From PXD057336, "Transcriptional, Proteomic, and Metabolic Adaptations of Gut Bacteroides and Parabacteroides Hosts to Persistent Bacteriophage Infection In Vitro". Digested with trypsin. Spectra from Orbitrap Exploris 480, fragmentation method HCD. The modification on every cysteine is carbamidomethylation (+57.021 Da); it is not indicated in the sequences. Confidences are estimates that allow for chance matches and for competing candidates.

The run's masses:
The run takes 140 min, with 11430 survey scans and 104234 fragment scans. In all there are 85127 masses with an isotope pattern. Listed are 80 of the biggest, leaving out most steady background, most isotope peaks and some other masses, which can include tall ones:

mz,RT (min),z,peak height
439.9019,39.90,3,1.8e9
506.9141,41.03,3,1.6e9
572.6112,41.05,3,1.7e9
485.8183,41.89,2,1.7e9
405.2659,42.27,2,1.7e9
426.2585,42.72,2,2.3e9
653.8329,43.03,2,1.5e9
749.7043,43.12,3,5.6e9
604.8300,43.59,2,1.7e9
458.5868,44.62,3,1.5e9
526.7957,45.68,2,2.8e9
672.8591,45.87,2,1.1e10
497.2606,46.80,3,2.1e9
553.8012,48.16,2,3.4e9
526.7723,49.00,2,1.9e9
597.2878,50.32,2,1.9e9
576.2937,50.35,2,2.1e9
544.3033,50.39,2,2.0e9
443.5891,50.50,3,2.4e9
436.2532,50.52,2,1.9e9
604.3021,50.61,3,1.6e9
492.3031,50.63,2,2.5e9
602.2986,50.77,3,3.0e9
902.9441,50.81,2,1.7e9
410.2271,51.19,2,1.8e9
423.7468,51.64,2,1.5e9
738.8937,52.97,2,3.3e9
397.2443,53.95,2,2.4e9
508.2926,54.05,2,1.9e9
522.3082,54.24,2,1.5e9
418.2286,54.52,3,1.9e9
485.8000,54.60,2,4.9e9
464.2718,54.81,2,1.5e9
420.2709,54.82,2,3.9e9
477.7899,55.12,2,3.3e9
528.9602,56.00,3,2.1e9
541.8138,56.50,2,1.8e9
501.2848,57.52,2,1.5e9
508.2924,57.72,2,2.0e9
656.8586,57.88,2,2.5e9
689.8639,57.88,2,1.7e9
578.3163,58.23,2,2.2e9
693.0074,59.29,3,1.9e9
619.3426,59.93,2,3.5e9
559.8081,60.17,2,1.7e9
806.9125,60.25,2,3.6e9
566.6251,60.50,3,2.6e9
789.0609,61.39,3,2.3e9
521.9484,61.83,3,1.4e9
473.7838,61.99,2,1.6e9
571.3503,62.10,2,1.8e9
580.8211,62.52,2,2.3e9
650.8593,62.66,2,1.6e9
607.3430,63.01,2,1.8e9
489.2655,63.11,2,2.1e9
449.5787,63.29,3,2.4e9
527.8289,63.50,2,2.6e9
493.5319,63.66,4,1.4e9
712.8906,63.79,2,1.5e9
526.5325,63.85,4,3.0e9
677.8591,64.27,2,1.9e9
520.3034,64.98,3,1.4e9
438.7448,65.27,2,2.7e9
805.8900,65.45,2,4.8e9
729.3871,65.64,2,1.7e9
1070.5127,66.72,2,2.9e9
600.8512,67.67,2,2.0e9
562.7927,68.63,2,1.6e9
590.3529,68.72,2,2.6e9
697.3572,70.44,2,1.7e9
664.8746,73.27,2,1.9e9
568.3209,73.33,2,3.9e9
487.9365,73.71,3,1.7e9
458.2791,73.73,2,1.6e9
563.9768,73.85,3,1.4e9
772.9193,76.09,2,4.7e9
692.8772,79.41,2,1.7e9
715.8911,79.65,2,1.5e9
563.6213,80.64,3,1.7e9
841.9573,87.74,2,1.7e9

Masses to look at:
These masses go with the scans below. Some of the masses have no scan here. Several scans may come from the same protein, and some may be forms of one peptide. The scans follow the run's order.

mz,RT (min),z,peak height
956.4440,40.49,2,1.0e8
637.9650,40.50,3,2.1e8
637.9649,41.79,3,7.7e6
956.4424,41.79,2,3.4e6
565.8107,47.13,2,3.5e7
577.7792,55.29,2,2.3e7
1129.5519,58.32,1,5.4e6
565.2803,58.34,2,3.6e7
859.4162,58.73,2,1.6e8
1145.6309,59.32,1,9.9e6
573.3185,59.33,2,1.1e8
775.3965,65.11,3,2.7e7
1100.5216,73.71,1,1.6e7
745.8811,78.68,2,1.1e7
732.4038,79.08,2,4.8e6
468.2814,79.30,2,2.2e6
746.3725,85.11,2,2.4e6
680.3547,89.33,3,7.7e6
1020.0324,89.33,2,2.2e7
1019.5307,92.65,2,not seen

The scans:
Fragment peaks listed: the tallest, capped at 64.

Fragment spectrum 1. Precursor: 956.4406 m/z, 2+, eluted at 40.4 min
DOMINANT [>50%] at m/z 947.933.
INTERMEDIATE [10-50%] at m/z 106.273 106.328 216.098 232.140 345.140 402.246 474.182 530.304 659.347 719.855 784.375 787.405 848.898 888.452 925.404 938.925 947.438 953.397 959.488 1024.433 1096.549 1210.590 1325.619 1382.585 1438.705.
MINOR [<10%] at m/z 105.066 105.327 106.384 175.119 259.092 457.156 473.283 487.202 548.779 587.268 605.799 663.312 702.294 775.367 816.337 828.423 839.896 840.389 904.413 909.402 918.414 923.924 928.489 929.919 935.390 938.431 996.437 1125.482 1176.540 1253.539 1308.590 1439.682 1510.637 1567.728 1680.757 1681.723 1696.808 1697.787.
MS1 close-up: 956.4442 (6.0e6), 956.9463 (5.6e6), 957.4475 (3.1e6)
Candidate sequences:
1) SQEEIDNHATQEGAGIGR [0.99]
Source protein: TonB-dependent receptor (DWX27_14140, A0AAQ0LLZ6, Bacteroides intestinalis)
Peak labels:
| m/z | ion |
|---|---|
| 175.119 | y1 |
| 232.140 | y2 |
| 402.246 | y4 |
| 473.283 | y5 |
| 530.304 | y6 |
| 659.347 | y7 |
| 787.405 | y8 |
| 888.452 | y9 |
| 959.488 | y10 |
| 1096.549 | y11 |
| 548.779 | y11^2+ |
| 1210.590 | y12 |
| 605.799 | y12^2+ |
| 1325.619 | y13 |
| 663.312 | y13^2+ |
| 1438.705 | y14 |
| 719.855 | y14^2+ |
| 784.375 | y15^2+ |
| 848.898 | y16^2+ |
| 216.098 | b2 |
| 345.140 | b3 |
| 474.182 | b4 |
| 587.268 | b5 |
| 702.294 | b6 |
| 816.337 | b7 |
| 953.397 | b8 |
| 1024.433 | b9 |
| 1125.482 | b10 |
| 1253.539 | b11 |
| 1382.585 | b12 |
| 1510.637 | b14 |
| 1680.757 | b16 |
| 1308.590 | y13-NH3 |
| 775.367 | y15-H2O^2+ |
| 839.896 | y16-H2O^2+ |
| 840.389 | y16-NH3^2+ |
| 904.413 | y17-NH3^2+ |
| 457.156 | b4-NH3 |
| 935.390 | b8-H2O |
| 925.404 | a8 |
| 996.437 | a9 |
| 947.438 | p-H2O^2+ |
| 947.933 | p-NH3^2+ |
| 259.092 | internal EE |
| 487.202 | internal EEID |

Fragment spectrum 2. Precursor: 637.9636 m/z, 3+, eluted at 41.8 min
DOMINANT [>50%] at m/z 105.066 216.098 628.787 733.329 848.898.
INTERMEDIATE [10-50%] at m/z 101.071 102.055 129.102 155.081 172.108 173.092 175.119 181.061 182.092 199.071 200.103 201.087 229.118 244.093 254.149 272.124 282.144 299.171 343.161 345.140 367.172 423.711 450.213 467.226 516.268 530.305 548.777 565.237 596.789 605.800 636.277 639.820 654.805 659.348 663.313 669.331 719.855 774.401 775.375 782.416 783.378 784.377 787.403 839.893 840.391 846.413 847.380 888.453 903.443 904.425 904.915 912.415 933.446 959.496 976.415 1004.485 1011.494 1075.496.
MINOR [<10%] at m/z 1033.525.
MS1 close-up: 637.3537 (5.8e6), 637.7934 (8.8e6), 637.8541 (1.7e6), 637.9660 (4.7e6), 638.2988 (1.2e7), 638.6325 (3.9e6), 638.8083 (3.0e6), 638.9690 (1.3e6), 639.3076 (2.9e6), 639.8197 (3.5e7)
The same neutral mass as scan 1, at another charge. Shared peaks include scan 1's y9, y10, y11^2+, y12^2+, y13^2+, y14^2+, y15^2+ and y16^2+.
Candidate sequences:
1) SQEEIDNHATQEGAGIGR [0.99]
Source protein: TonB-dependent receptor (DWX27_14140, A0AAQ0LLZ6, Bacteroides intestinalis)
Peak labels:
| m/z | ion |
|---|---|
| 175.119 | y1 |
| 530.305 | y6 |
| 659.348 | y7 |
| 787.403 | y8 |
| 888.453 | y9 |
| 959.496 | y10 |
| 548.777 | y11^2+ |
| 605.800 | y12^2+ |
| 663.313 | y13^2+ |
| 719.855 | y14^2+ |
| 784.377 | y15^2+ |
| 848.898 | y16^2+ |
| 216.098 | b2 |
| 345.140 | b3 |
| 596.789 | y12-H2O^2+ |
| 654.805 | y13-NH3^2+ |
| 775.375 | y15-H2O^2+ |
| 839.893 | y16-H2O^2+ |
| 840.391 | y16-NH3^2+ |
| 199.071 | b2-NH3 |
| 343.161 | internal IDN |
| 101.071 | immonium Q |
| 102.055 | immonium E |
Probable co-eluting peptide: QAVENPADGAM(+15.99)R (2+, m/z 637.79): b2 200.103, b3 299.171, y4 450.213, y5 565.237, y6 636.277, y7 733.329, y9 976.415

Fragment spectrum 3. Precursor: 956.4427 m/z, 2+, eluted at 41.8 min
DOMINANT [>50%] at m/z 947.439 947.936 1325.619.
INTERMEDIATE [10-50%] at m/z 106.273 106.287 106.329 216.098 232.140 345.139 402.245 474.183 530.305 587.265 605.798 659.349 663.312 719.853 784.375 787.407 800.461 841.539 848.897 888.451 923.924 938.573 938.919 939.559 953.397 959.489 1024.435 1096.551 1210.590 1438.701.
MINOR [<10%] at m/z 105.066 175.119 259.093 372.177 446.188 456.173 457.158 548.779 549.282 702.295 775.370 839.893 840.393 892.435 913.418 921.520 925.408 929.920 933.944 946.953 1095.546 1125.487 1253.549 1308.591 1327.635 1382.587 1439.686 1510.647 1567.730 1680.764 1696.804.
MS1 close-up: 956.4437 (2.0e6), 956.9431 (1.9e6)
Same neutral mass as scan 2, in a different charge state and at about the same time. The peaks in common include scan 2's y9, y10, y11^2+, y12^2+, y13^2+, y14^2+, y15^2+ and y16^2+.
Candidate sequences:
1) SQEEIDNHATQEGAGIGR [0.99]
Source protein: TonB-dependent receptor (DWX27_14140, A0AAQ0LLZ6, Bacteroides intestinalis)
Peak labels:
| m/z | ion |
|---|---|
| 175.119 | y1 |
| 232.140 | y2 |
| 402.245 | y4 |
| 530.305 | y6 |
| 659.349 | y7 |
| 787.407 | y8 |
| 888.451 | y9 |
| 959.489 | y10 |
| 1096.551 | y11 |
| 548.779 | y11^2+ |
| 1210.590 | y12 |
| 605.798 | y12^2+ |
| 1325.619 | y13 |
| 663.312 | y13^2+ |
| 1438.701 | y14 |
| 719.853 | y14^2+ |
| 1567.730 | y15 |
| 784.375 | y15^2+ |
| 1696.804 | y16 |
| 848.897 | y16^2+ |
| 216.098 | b2 |
| 345.139 | b3 |
| 474.183 | b4 |
| 587.265 | b5 |
| 702.295 | b6 |
| 953.397 | b8 |
| 1024.435 | b9 |
| 1125.487 | b10 |
| 1253.549 | b11 |
| 1382.587 | b12 |
| 1510.647 | b14 |
| 1680.764 | b16 |
| 1308.591 | y13-NH3 |
| 775.370 | y15-H2O^2+ |
| 839.893 | y16-H2O^2+ |
| 840.393 | y16-NH3^2+ |
| 456.173 | b4-H2O |
| 457.158 | b4-NH3 |
| 446.188 | a4 |
| 947.439 | p-H2O^2+ |
| 947.936 | p-NH3^2+ |
| 259.093 | internal EE |
| 372.177 | internal EEI |
| 549.282 | y11^2+ M+1 |

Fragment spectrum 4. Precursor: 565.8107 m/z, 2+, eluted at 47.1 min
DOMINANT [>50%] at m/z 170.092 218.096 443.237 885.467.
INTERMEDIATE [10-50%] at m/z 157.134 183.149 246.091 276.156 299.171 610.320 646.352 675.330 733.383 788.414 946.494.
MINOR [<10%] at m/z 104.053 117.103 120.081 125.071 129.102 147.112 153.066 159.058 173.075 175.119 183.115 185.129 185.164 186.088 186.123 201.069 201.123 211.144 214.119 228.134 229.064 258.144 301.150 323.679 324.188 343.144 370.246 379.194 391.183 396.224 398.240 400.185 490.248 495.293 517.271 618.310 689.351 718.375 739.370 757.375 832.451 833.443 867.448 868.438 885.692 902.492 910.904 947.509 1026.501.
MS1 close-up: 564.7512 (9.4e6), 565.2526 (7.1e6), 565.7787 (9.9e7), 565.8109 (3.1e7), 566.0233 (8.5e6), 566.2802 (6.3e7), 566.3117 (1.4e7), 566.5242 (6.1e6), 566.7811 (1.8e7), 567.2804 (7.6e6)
Candidate sequences:
1) ALNVSPSTVSR [0.99]
Source protein: LacI family transcriptional regulator (DWZ32_13115, A0A415AL49, Bacteroides intestinalis)
Peak labels:
| m/z | ion |
|---|---|
| 175.119 | y1 |
| 646.352 | y6 |
| 323.679 | y6^2+ |
| 733.383 | y7 |
| 832.451 | y8 |
| 946.494 | y9 |
| 185.129 | b2 |
| 299.171 | b3 |
| 398.240 | b4 |
| 157.134 | a2 |
| 370.246 | a4 |
Probable co-eluting peptide: NMPIGQVDEK (2+, m/z 565.78): y1 147.112, b2 246.091, y2 276.156, b3 343.144, y3 391.183, y4 490.248, y5 618.310, y6 675.330, y7 788.414, y8 885.467

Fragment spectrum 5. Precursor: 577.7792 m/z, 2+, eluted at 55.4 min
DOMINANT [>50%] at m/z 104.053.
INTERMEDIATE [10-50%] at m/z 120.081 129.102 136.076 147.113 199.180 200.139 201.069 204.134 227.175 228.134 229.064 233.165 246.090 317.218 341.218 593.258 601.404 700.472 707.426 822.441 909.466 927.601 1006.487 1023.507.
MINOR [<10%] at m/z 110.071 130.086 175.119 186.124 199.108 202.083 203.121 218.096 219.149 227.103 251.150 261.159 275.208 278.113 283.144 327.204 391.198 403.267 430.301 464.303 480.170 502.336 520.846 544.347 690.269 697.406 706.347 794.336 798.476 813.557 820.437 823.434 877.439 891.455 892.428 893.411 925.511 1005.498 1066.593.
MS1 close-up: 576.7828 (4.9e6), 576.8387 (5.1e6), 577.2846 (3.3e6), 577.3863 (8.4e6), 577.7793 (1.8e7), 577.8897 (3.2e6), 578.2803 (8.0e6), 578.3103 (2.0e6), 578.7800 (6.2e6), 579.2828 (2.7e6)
Candidate sequences:
1) MNSDYNLIGK [0.99]
Source protein: TonB-dependent receptor (DWX27_14140, A0AAQ0LLZ6, Bacteroides intestinalis)
Peak labels:
| m/z | ion |
|---|---|
| 147.113 | y1 |
| 204.134 | y2 |
| 317.218 | y3 |
| 430.301 | y4 |
| 544.347 | y5 |
| 822.441 | y7 |
| 909.466 | y8 |
| 1023.507 | y9 |
| 246.090 | b2 |
| 129.102 | y1-H2O |
| 130.086 | y1-NH3 |
| 186.124 | y2-H2O |
| 891.455 | y8-H2O |
| 1005.498 | y9-H2O |
| 1006.487 | y9-NH3 |
| 229.064 | b2-NH3 |
| 218.096 | a2 |
| 200.139 | internal NL-CO |
| 202.083 | internal NS |
| 228.134 | internal NL |
| 278.113 | internal YN |
| 391.198 | internal YNL |
| 480.170 | internal NSDY |
| 104.053 | immonium M |
| 136.076 | immonium Y |
Probable co-eluting peptide: ILNIVVVQKK (2+, m/z 577.39): b2 227.175, y2 275.208, b3 341.218, y3 403.267, y4 502.336, y5 601.404, y6 700.472, y7 813.557, y8 927.601

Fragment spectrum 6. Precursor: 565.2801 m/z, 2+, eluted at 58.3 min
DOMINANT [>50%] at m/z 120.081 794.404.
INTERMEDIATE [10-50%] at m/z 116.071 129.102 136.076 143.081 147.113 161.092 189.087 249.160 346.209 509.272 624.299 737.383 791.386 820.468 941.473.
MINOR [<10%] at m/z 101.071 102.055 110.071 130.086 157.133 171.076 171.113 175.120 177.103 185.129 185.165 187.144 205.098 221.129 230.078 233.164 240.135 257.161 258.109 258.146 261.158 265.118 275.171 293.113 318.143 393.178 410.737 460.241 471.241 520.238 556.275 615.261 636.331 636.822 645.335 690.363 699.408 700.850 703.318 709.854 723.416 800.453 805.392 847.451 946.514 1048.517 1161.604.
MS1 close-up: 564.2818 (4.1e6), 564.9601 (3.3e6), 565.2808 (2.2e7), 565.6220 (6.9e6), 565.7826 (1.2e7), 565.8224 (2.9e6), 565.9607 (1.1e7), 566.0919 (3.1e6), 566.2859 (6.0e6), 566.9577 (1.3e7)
Candidate sequences:
1) STFGLDYAQK [0.99]
Source protein: TonB-dependent receptor (DWX27_14140, A0AAQ0LLZ6, Bacteroides intestinalis)
Peak labels:
| m/z | ion |
|---|---|
| 147.113 | y1 |
| 275.171 | y2 |
| 346.209 | y3 |
| 509.272 | y4 |
| 624.299 | y5 |
| 737.383 | y6 |
| 794.404 | y7 |
| 941.473 | y8 |
| 471.241 | y8^2+ |
| 189.087 | b2 |
| 393.178 | b4 |
| 129.102 | y1-H2O |
| 130.086 | y1-NH3 |
| 257.161 | y2-H2O |
| 258.146 | y2-NH3 |
| 171.076 | b2-H2O |
| 318.143 | b3-H2O |
| 161.092 | a2 |
| 556.275 | p-H2O^2+ |
| 171.113 | internal GL |
| 177.103 | internal FG-CO |
| 205.098 | internal FG |
| 101.071 | immonium Q |
| 120.081 | immonium F |
| 136.076 | immonium Y |
Probable co-eluting peptide: IYEQIDKDLTEAEK (3+, m/z 565.62): y6 690.363, y7 805.392, y9 1048.517, y10 1161.604

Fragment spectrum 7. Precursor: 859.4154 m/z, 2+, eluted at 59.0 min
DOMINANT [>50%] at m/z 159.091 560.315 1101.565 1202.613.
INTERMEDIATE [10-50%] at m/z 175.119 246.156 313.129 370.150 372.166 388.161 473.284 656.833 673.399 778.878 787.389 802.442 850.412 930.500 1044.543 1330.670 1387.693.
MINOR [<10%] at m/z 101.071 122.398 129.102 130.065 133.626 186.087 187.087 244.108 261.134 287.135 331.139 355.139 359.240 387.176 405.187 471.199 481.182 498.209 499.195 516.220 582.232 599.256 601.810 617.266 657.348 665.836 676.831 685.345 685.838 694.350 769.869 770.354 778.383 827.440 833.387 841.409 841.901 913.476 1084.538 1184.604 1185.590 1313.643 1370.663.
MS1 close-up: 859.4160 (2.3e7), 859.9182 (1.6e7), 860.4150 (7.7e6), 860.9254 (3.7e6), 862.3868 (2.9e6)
Candidate sequences:
1) GSWGQTGNQEISNIAR [0.99]
Source protein: TonB-dependent receptor (DWX27_14140, A0AAQ0LLZ6, Bacteroides intestinalis)
Peak labels:
| m/z | ion |
|---|---|
| 175.119 | y1 |
| 246.156 | y2 |
| 359.240 | y3 |
| 473.284 | y4 |
| 560.315 | y5 |
| 673.399 | y6 |
| 802.442 | y7 |
| 930.500 | y8 |
| 1044.543 | y9 |
| 1101.565 | y10 |
| 1202.613 | y11 |
| 601.810 | y11^2+ |
| 1330.670 | y12 |
| 665.836 | y12^2+ |
| 1387.693 | y13 |
| 694.350 | y13^2+ |
| 787.389 | y14^2+ |
| 331.139 | b3 |
| 388.161 | b4 |
| 516.220 | b5 |
| 617.266 | b6 |
| 913.476 | y8-NH3 |
| 1084.538 | y10-NH3 |
| 1184.604 | y11-H2O |
| 1185.590 | y11-NH3 |
| 1313.643 | y12-NH3 |
| 656.833 | y12-H2O^2+ |
| 1370.663 | y13-NH3 |
| 685.345 | y13-H2O^2+ |
| 685.838 | y13-NH3^2+ |
| 778.383 | y14-H2O^2+ |
| 778.878 | y14-NH3^2+ |
| 313.129 | b3-H2O |
| 370.150 | b4-H2O |
| 498.209 | b5-H2O |
| 499.195 | b5-NH3 |
| 599.256 | b6-H2O |
| 850.412 | p-H2O^2+ |
| 186.087 | internal GQ |
| 244.108 | internal WG |
| 287.135 | internal GQT |
| 372.166 | internal WGQ |
| 101.071 | immonium Q |
| 159.091 | immonium W |

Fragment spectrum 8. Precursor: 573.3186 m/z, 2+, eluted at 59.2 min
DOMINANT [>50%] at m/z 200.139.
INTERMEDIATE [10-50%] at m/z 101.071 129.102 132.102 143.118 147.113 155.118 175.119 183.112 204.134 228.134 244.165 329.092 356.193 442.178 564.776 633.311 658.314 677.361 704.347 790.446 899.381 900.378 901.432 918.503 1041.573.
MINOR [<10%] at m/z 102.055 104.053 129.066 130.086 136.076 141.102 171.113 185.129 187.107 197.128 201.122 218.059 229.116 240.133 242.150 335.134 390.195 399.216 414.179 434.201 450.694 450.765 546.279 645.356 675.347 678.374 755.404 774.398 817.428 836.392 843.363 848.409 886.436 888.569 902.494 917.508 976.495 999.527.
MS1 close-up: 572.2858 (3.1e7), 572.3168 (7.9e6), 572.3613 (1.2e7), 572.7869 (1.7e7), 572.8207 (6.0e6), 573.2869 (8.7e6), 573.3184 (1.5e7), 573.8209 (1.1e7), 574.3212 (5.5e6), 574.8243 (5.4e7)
Candidate sequences:
1) NIQLGYNVPK [0.99]
Source protein: TonB-dependent receptor (DWX27_14140, A0AAQ0LLZ6, Bacteroides intestinalis)
Peak labels:
| m/z | ion |
|---|---|
| 147.113 | y1 |
| 244.165 | y2 |
| 677.361 | y6 |
| 790.446 | y7 |
| 918.503 | y8 |
| 228.134 | b2 |
| 356.193 | b3 |
| 999.527 | b9 |
| 129.102 | y1-H2O |
| 130.086 | y1-NH3 |
| 200.139 | a2 |
| 335.134 | internal GYN |
| 434.201 | internal GYNV |
| 101.071 | immonium Q |
| 136.076 | immonium Y |

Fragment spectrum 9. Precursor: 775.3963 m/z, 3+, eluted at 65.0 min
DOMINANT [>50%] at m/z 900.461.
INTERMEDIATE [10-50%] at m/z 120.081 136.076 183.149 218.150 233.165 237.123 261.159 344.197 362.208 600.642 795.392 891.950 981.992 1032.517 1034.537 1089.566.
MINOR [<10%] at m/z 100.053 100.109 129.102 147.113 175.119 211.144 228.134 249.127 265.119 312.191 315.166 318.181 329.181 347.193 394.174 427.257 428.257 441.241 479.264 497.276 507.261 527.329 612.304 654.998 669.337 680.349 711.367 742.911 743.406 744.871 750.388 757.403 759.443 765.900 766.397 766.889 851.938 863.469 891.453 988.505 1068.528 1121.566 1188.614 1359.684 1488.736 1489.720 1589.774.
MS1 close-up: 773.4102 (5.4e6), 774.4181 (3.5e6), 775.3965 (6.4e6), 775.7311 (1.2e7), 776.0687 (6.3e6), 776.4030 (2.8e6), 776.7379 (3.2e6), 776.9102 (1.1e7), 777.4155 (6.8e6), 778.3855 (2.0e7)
Candidate sequences:
1) IFTYPITEGNVTNDKNAVEAK [0.99]
Source protein: TonB-dependent receptor (DWX27_14140, A0AAQ0LLZ6, Bacteroides intestinalis)
Peak labels:
| m/z | ion |
|---|---|
| 147.113 | y1 |
| 218.150 | y2 |
| 347.193 | y3 |
| 759.443 | y7 |
| 988.505 | y9 |
| 1089.566 | y10 |
| 1188.614 | y11 |
| 1359.684 | y13 |
| 680.349 | y13^2+ |
| 1488.736 | y14 |
| 744.871 | y14^2+ |
| 1589.774 | y15 |
| 795.392 | y15^2+ |
| 851.938 | y16^2+ |
| 900.461 | y17^2+ |
| 981.992 | y18^2+ |
| 654.998 | y18^3+ |
| 1032.517 | y19^2+ |
| 261.159 | b2 |
| 362.208 | b3 |
| 129.102 | y1-H2O |
| 329.181 | y3-H2O |
| 428.257 | y4-H2O |
| 891.453 | y17-H2O^2+ |
| 891.950 | y17-NH3^2+ |
| 344.197 | b3-H2O |
| 507.261 | b4-H2O |
| 233.165 | a2 |
| 183.149 | internal PI-CO |
| 211.144 | internal PI |
| 237.123 | internal TY-CO |
| 265.119 | internal TY |
| 312.191 | internal PIT |
| 315.166 | internal NVT |
| 120.081 | immonium F |
| 136.076 | immonium Y |

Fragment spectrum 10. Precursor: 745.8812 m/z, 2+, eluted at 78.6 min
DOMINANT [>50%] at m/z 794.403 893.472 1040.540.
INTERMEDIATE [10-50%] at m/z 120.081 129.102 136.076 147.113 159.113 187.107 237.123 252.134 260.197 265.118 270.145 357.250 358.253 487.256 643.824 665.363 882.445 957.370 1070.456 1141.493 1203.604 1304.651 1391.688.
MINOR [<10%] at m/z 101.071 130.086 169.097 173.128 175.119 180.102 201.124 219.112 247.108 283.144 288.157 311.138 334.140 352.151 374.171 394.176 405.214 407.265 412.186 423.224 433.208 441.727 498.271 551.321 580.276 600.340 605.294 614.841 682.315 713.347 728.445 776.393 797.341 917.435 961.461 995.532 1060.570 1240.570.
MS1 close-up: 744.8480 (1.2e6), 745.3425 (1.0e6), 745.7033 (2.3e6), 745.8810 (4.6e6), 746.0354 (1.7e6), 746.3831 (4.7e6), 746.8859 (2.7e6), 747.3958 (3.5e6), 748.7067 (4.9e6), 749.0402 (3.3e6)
Candidate sequences:
1) VSTYFVENGSFLK [0.99]
Source protein: TonB-dependent receptor (DWX27_14140, A0AAQ0LLZ6, Bacteroides intestinalis)
Peak labels:
| m/z | ion |
|---|---|
| 147.113 | y1 |
| 260.197 | y2 |
| 407.265 | y3 |
| 551.321 | y5 |
| 665.363 | y6 |
| 794.403 | y7 |
| 893.472 | y8 |
| 1040.540 | y9 |
| 1203.604 | y10 |
| 1304.651 | y11 |
| 1391.688 | y12 |
| 187.107 | b2 |
| 288.157 | b3 |
| 129.102 | y1-H2O |
| 130.086 | y1-NH3 |
| 776.393 | y7-H2O |
| 643.824 | y11-H2O^2+ |
| 169.097 | b2-H2O |
| 270.145 | b3-H2O |
| 433.208 | b4-H2O |
| 580.276 | b5-H2O |
| 159.113 | a2 |
| 237.123 | internal TY-CO |
| 247.108 | internal TY-H2O |
| 265.118 | internal TY |
| 283.144 | internal YF-CO |
| 311.138 | internal YF |
| 334.140 | internal STY-H2O |
| 352.151 | internal STY |
| 394.176 | internal TYF-H2O |
| 405.214 | internal GSFL |
| 412.186 | internal TYF |
| 120.081 | immonium F |
| 136.076 | immonium Y |
Probable co-eluting peptide: FTHIPGTQIVALCDYEQSR (3+, m/z 745.70): y1 175.119, y5 682.315, y6 797.341, b8 882.445, y7 957.370, b9 995.532, y8 1070.456, y9 1141.493

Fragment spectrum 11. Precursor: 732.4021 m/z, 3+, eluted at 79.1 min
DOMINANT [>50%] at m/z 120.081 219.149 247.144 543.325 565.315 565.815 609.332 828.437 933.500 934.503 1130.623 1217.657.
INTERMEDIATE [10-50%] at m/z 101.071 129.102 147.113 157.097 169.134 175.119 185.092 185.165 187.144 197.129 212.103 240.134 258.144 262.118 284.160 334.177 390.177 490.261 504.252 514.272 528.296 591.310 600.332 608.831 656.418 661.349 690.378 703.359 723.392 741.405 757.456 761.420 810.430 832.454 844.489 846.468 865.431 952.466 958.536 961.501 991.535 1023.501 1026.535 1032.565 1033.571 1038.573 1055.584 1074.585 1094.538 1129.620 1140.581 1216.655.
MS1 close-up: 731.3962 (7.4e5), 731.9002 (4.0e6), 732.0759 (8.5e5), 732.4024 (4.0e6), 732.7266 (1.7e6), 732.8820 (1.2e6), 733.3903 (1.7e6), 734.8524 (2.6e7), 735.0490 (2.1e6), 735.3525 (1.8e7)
Candidate sequences:
1) RVLN(+0.98)AWSPTNPNSTIPALSR [0.90]
Source protein: TonB-dependent receptor (DWX27_14140, A0AAQ0LLZ6, Bacteroides intestinalis)
Peak labels:
| m/z | ion |
|---|---|
| 175.119 | y1 |
| 543.325 | y5 |
| 757.456 | y7 |
| 844.489 | y8 |
| 958.536 | y9 |
| 1055.584 | y10 |
| 528.296 | y10^2+ |
| 741.405 | b6 |
| 828.437 | b7 |
| 1026.535 | b9 |
| 1140.581 | b10 |
| 961.501 | y18-H2O^2+ |
| 120.081 | b2-NH3^2+ |
| 723.392 | b6-H2O |
| 810.430 | b7-H2O |

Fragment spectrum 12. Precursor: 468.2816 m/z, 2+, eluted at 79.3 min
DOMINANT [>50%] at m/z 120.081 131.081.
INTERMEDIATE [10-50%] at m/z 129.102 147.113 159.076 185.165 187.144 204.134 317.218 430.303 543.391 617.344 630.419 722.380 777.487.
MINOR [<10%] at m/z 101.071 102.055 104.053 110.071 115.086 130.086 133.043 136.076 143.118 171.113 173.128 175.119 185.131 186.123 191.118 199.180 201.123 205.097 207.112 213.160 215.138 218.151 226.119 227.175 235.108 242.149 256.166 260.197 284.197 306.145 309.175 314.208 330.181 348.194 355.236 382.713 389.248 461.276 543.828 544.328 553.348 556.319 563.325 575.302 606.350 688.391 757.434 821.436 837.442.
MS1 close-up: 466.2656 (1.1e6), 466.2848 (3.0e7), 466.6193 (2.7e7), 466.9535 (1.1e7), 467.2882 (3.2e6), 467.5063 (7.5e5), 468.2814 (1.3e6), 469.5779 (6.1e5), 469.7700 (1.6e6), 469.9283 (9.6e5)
Candidate sequences:
1) SAFSILIGK [0.99]
Source protein: LacI family transcriptional regulator (DWZ32_13115, A0A415AL49, Bacteroides intestinalis)
Peak labels:
| m/z | ion |
|---|---|
| 147.113 | y1 |
| 204.134 | y2 |
| 317.218 | y3 |
| 430.303 | y4 |
| 543.391 | y5 |
| 630.419 | y6 |
| 777.487 | y7 |
| 389.248 | y7^2+ |
| 159.076 | b2 |
| 306.145 | b3 |
| 129.102 | y1-H2O |
| 130.086 | y1-NH3 |
| 186.123 | y2-H2O |
| 131.081 | a2 |
| 143.118 | internal IG-CO |
| 171.113 | internal IG |
| 173.128 | internal SI-CO |
| 199.180 | internal IL-CO |
| 201.123 | internal SI |
| 207.112 | internal FS-CO |
| 227.175 | internal IL |
| 235.108 | internal FS |
| 284.197 | internal LIG |
| 314.208 | internal SIL |
| 330.181 | internal FSI-H2O |
| 348.194 | internal FSI |
| 461.276 | internal FSIL |
| 120.081 | immonium F |

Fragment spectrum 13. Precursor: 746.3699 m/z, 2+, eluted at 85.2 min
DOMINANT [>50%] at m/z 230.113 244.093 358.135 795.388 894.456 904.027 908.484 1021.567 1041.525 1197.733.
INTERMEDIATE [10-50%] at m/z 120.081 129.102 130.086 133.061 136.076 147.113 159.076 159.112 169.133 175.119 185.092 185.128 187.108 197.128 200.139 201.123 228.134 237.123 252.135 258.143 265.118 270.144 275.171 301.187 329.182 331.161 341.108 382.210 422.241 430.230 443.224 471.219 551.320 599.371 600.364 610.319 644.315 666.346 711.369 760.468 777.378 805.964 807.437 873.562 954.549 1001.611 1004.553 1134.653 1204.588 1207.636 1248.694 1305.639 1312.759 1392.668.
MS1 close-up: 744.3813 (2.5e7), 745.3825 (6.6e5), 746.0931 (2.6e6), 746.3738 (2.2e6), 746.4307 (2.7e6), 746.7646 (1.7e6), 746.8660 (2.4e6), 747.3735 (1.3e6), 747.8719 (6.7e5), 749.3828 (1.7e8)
Relative to scan 10, this peptide measures about 0.98 Da heavier. Shared peaks include scan 10's b2, y1 and y5. Shifted by that mass: that scan's y6 to 666.346, y7 to 795.388, y8 to 894.456, y9 to 1041.525, y10 to 1204.588.
Candidate sequences:
1) VSTYFVEN(+0.98)GSFLK [0.99]
Source protein: TonB-dependent receptor (DWX27_14140, A0AAQ0LLZ6, Bacteroides intestinalis)
Peak labels:
| m/z | ion |
|---|---|
| 147.113 | y1 |
| 551.320 | y5 |
| 666.346 | y6 |
| 795.388 | y7 |
| 894.456 | y8 |
| 1041.525 | y9 |
| 1204.588 | y10 |
| 1305.639 | y11 |
| 1392.668 | y12 |
| 187.108 | b2 |
| 129.102 | y1-H2O |
| 130.086 | y1-NH3 |
| 777.378 | y7-H2O |
| 644.315 | y11-H2O^2+ |
| 270.144 | b3-H2O |
| 159.112 | a2 |
| 120.081 | immonium F |
| 136.076 | immonium Y |

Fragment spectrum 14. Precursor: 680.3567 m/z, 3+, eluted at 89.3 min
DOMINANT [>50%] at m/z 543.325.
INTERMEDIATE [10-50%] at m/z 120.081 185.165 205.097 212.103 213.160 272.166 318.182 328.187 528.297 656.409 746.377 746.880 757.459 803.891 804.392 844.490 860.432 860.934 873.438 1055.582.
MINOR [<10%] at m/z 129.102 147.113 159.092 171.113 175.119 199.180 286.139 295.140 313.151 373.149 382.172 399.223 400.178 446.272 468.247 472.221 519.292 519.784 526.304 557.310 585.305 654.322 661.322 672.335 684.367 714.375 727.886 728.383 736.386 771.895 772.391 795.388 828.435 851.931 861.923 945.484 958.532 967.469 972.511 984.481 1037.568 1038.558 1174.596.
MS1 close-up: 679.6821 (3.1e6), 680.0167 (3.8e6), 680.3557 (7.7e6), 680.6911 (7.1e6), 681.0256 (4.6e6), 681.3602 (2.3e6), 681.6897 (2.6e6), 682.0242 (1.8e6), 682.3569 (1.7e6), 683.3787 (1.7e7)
Candidate sequences:
1) VLDAWSPTNPNSTIPALSR [0.99]
Source protein: TonB-dependent receptor (DWX27_14140, A0AAQ0LLZ6, Bacteroides intestinalis) (or a close relative)
Peak labels:
| m/z | ion |
|---|---|
| 175.119 | y1 |
| 446.272 | y4 |
| 543.325 | y5 |
| 272.166 | y5^2+ |
| 656.409 | y6 |
| 757.459 | y7 |
| 844.490 | y8 |
| 958.532 | y9 |
| 1055.582 | y10 |
| 528.297 | y10^2+ |
| 684.367 | y13^2+ |
| 727.886 | y14^2+ |
| 213.160 | b2 |
| 328.187 | b3 |
| 399.223 | b4 |
| 585.305 | b5 |
| 672.335 | b6 |
| 984.481 | b9 |
| 526.304 | y5-NH3 |
| 1037.568 | y10-H2O |
| 1038.558 | y10-NH3 |
| 519.292 | y10-H2O^2+ |
| 519.784 | y10-NH3^2+ |
| 654.322 | b6-H2O |
| 185.165 | a2 |
| 557.310 | a5 |
| 212.103 | internal NP |
| 286.139 | internal SPT |
| 295.140 | internal PTN-H2O |
| 313.151 | internal PTN |
| 373.149 | internal DAW |
| 472.221 | internal WSPT |
| 159.092 | immonium W |
| 728.383 | y14^2+ M+1 |
Probable co-eluting peptide: FGILDGLM(+15.99)TTVHSTTATQK (3+, m/z 679.68): y1 147.113, b2 205.097, b3 318.182, y7 736.386, y8 873.438, y9 972.511

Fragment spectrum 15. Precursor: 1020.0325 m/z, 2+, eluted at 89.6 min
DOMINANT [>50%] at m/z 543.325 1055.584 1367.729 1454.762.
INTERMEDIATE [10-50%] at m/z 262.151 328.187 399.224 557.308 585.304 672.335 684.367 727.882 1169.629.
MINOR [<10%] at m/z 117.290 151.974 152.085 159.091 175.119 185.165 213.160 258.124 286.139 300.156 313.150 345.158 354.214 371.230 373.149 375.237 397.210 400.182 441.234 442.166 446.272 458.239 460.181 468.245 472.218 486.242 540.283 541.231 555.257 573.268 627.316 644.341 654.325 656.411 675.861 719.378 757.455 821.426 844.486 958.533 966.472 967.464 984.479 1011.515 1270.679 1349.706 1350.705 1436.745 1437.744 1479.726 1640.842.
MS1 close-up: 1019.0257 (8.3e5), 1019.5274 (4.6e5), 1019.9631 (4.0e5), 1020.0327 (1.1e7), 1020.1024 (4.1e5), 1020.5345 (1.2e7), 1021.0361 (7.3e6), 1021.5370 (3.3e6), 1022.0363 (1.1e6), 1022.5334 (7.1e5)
Same neutral mass as scan 14, at another charge and at about the same time. The peaks in common include that scan's y5, y6, y7, y8, y9, y10, y13^2+ and y14^2+.
Candidate sequences:
1) VLDAWSPTNPNSTIPALSR [0.99]
Source protein: TonB-dependent receptor (DWX27_14140, A0AAQ0LLZ6, Bacteroides intestinalis) (or a close relative)
Peak labels:
| m/z | ion |
|---|---|
| 175.119 | y1 |
| 262.151 | y2 |
| 375.237 | y3 |
| 446.272 | y4 |
| 543.325 | y5 |
| 656.411 | y6 |
| 757.455 | y7 |
| 844.486 | y8 |
| 958.533 | y9 |
| 1055.584 | y10 |
| 1169.629 | y11 |
| 1270.679 | y12 |
| 1367.729 | y13 |
| 684.367 | y13^2+ |
| 1454.762 | y14 |
| 727.882 | y14^2+ |
| 1640.842 | y15 |
| 213.160 | b2 |
| 328.187 | b3 |
| 399.224 | b4 |
| 585.304 | b5 |
| 672.335 | b6 |
| 984.479 | b9 |
| 1349.706 | y13-H2O |
| 1350.705 | y13-NH3 |
| 675.861 | y13-NH3^2+ |
| 1436.745 | y14-H2O |
| 1437.744 | y14-NH3 |
| 654.325 | b6-H2O |
| 966.472 | b9-H2O |
| 185.165 | a2 |
| 371.230 | a4 |
| 557.308 | a5 |
| 644.341 | a6 |
| 1011.515 | p-NH3^2+ |
| 258.124 | internal AW |
| 286.139 | internal SPT |
| 300.156 | internal LDA |
| 313.150 | internal PTN |
| 345.158 | internal AWS |
| 373.149 | internal DAW |
| 400.182 | internal SPTN |
| 460.181 | internal DAWS |
| 472.218 | internal WSPT |
| 159.091 | immonium W |

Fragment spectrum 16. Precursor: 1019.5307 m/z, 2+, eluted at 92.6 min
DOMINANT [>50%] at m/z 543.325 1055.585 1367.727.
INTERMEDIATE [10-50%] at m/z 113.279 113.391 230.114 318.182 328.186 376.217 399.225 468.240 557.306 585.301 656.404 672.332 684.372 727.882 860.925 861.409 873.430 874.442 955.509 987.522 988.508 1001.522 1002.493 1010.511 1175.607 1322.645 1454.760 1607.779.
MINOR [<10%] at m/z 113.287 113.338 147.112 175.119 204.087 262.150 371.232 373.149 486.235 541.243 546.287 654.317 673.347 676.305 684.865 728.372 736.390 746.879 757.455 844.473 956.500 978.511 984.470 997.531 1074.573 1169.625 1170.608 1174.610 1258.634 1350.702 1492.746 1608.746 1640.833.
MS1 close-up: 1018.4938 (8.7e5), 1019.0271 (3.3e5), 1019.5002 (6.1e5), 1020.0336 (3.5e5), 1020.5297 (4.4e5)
Relative to scan 11, this peptide measures about 157.14 Da lighter. The peaks in common include scan 11's y1, y5, y7 and y10.
Candidate sequences:
1) VLNAWSPTNPNSTIPALSR [0.90]
Source protein: TonB-dependent receptor (DWX27_14140, A0AAQ0LLZ6, Bacteroides intestinalis)
Peak labels:
| m/z | ion |
|---|---|
| 175.119 | y1 |
| 262.150 | y2 |
| 543.325 | y5 |
| 656.404 | y6 |
| 757.455 | y7 |
| 1055.585 | y10 |
| 1169.625 | y11 |
| 1367.727 | y13 |
| 684.372 | y13^2+ |
| 1454.760 | y14 |
| 727.882 | y14^2+ |
| 1640.833 | y15 |
| 1350.702 | y13-NH3 |
| 654.317 | b6-NH3 |
| 399.225 | internal STIP |
Probable co-eluting peptide: FGILDGLM(+15.99)TTVHSTTATQK (2+, m/z 1019.02): y1 147.112, b3 318.182, y3 376.217, b5 546.287, y11 1174.610

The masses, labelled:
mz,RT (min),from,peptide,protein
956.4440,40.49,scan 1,SQEEIDNHATQEGAGIGR,TonB-dependent receptor (A0AAQ0LLZ6)
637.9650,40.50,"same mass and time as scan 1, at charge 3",SQEEIDNHATQEGAGIGR,TonB-dependent receptor (A0AAQ0LLZ6)
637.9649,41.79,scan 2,SQEEIDNHATQEGAGIGR,TonB-dependent receptor (A0AAQ0LLZ6)
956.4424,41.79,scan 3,SQEEIDNHATQEGAGIGR,TonB-dependent receptor (A0AAQ0LLZ6)
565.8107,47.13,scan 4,ALNVSPSTVSR,LacI family transcriptional regulator (A0A415AL49)
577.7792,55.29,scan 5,MNSDYNLIGK,TonB-dependent receptor (A0AAQ0LLZ6)
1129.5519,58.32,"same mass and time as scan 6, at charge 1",STFGLDYAQK,TonB-dependent receptor (A0AAQ0LLZ6)
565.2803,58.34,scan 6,STFGLDYAQK,TonB-dependent receptor (A0AAQ0LLZ6)
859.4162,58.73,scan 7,GSWGQTGNQEISNIAR,TonB-dependent receptor (A0AAQ0LLZ6)
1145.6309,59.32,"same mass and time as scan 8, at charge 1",NIQLGYNVPK,TonB-dependent receptor (A0AAQ0LLZ6)
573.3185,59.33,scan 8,NIQLGYNVPK,TonB-dependent receptor (A0AAQ0LLZ6)
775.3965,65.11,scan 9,IFTYPITEGNVTNDKNAVEAK,TonB-dependent receptor (A0AAQ0LLZ6)
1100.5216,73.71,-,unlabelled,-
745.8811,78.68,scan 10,VSTYFVENGSFLK,TonB-dependent receptor (A0AAQ0LLZ6)
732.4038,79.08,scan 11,RVLN(+0.98)AWSPTNPNSTIPALSR,TonB-dependent receptor (A0AAQ0LLZ6)
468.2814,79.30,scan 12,SAFSILIGK,LacI family transcriptional regulator (A0A415AL49)
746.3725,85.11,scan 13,VSTYFVEN(+0.98)GSFLK,TonB-dependent receptor (A0AAQ0LLZ6)
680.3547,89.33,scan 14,VLDAWSPTNPNSTIPALSR,TonB-dependent receptor (A0AAQ0LLZ6) (or a close relative)
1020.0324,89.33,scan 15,VLDAWSPTNPNSTIPALSR,TonB-dependent receptor (A0AAQ0LLZ6) (or a close relative)
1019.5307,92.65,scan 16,VLNAWSPTNPNSTIPALSR,TonB-dependent receptor (A0AAQ0LLZ6)

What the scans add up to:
- Scans 1, 2, 3, 5, 6, 7, 8, 9, 10, 11, 13, 14, 15 and 16: 10 peptides of TonB-dependent receptor (DWX27_14140, A0AAQ0LLZ6, Bacteroides intestinalis). These scans cover residues 367-376, 466-475, 479-499, 640-655, 834-851, 929-948, 957-969 and 972-981 of its 1035 residues. 1 of the peptides could also come from a close relative.
- Scans 4 and 12: 2 peptides of LacI family transcriptional regulator (DWZ32_13115, A0A415AL49, Bacteroides intestinalis). These scans cover residues 14-24 and 303-311 of its 335 residues.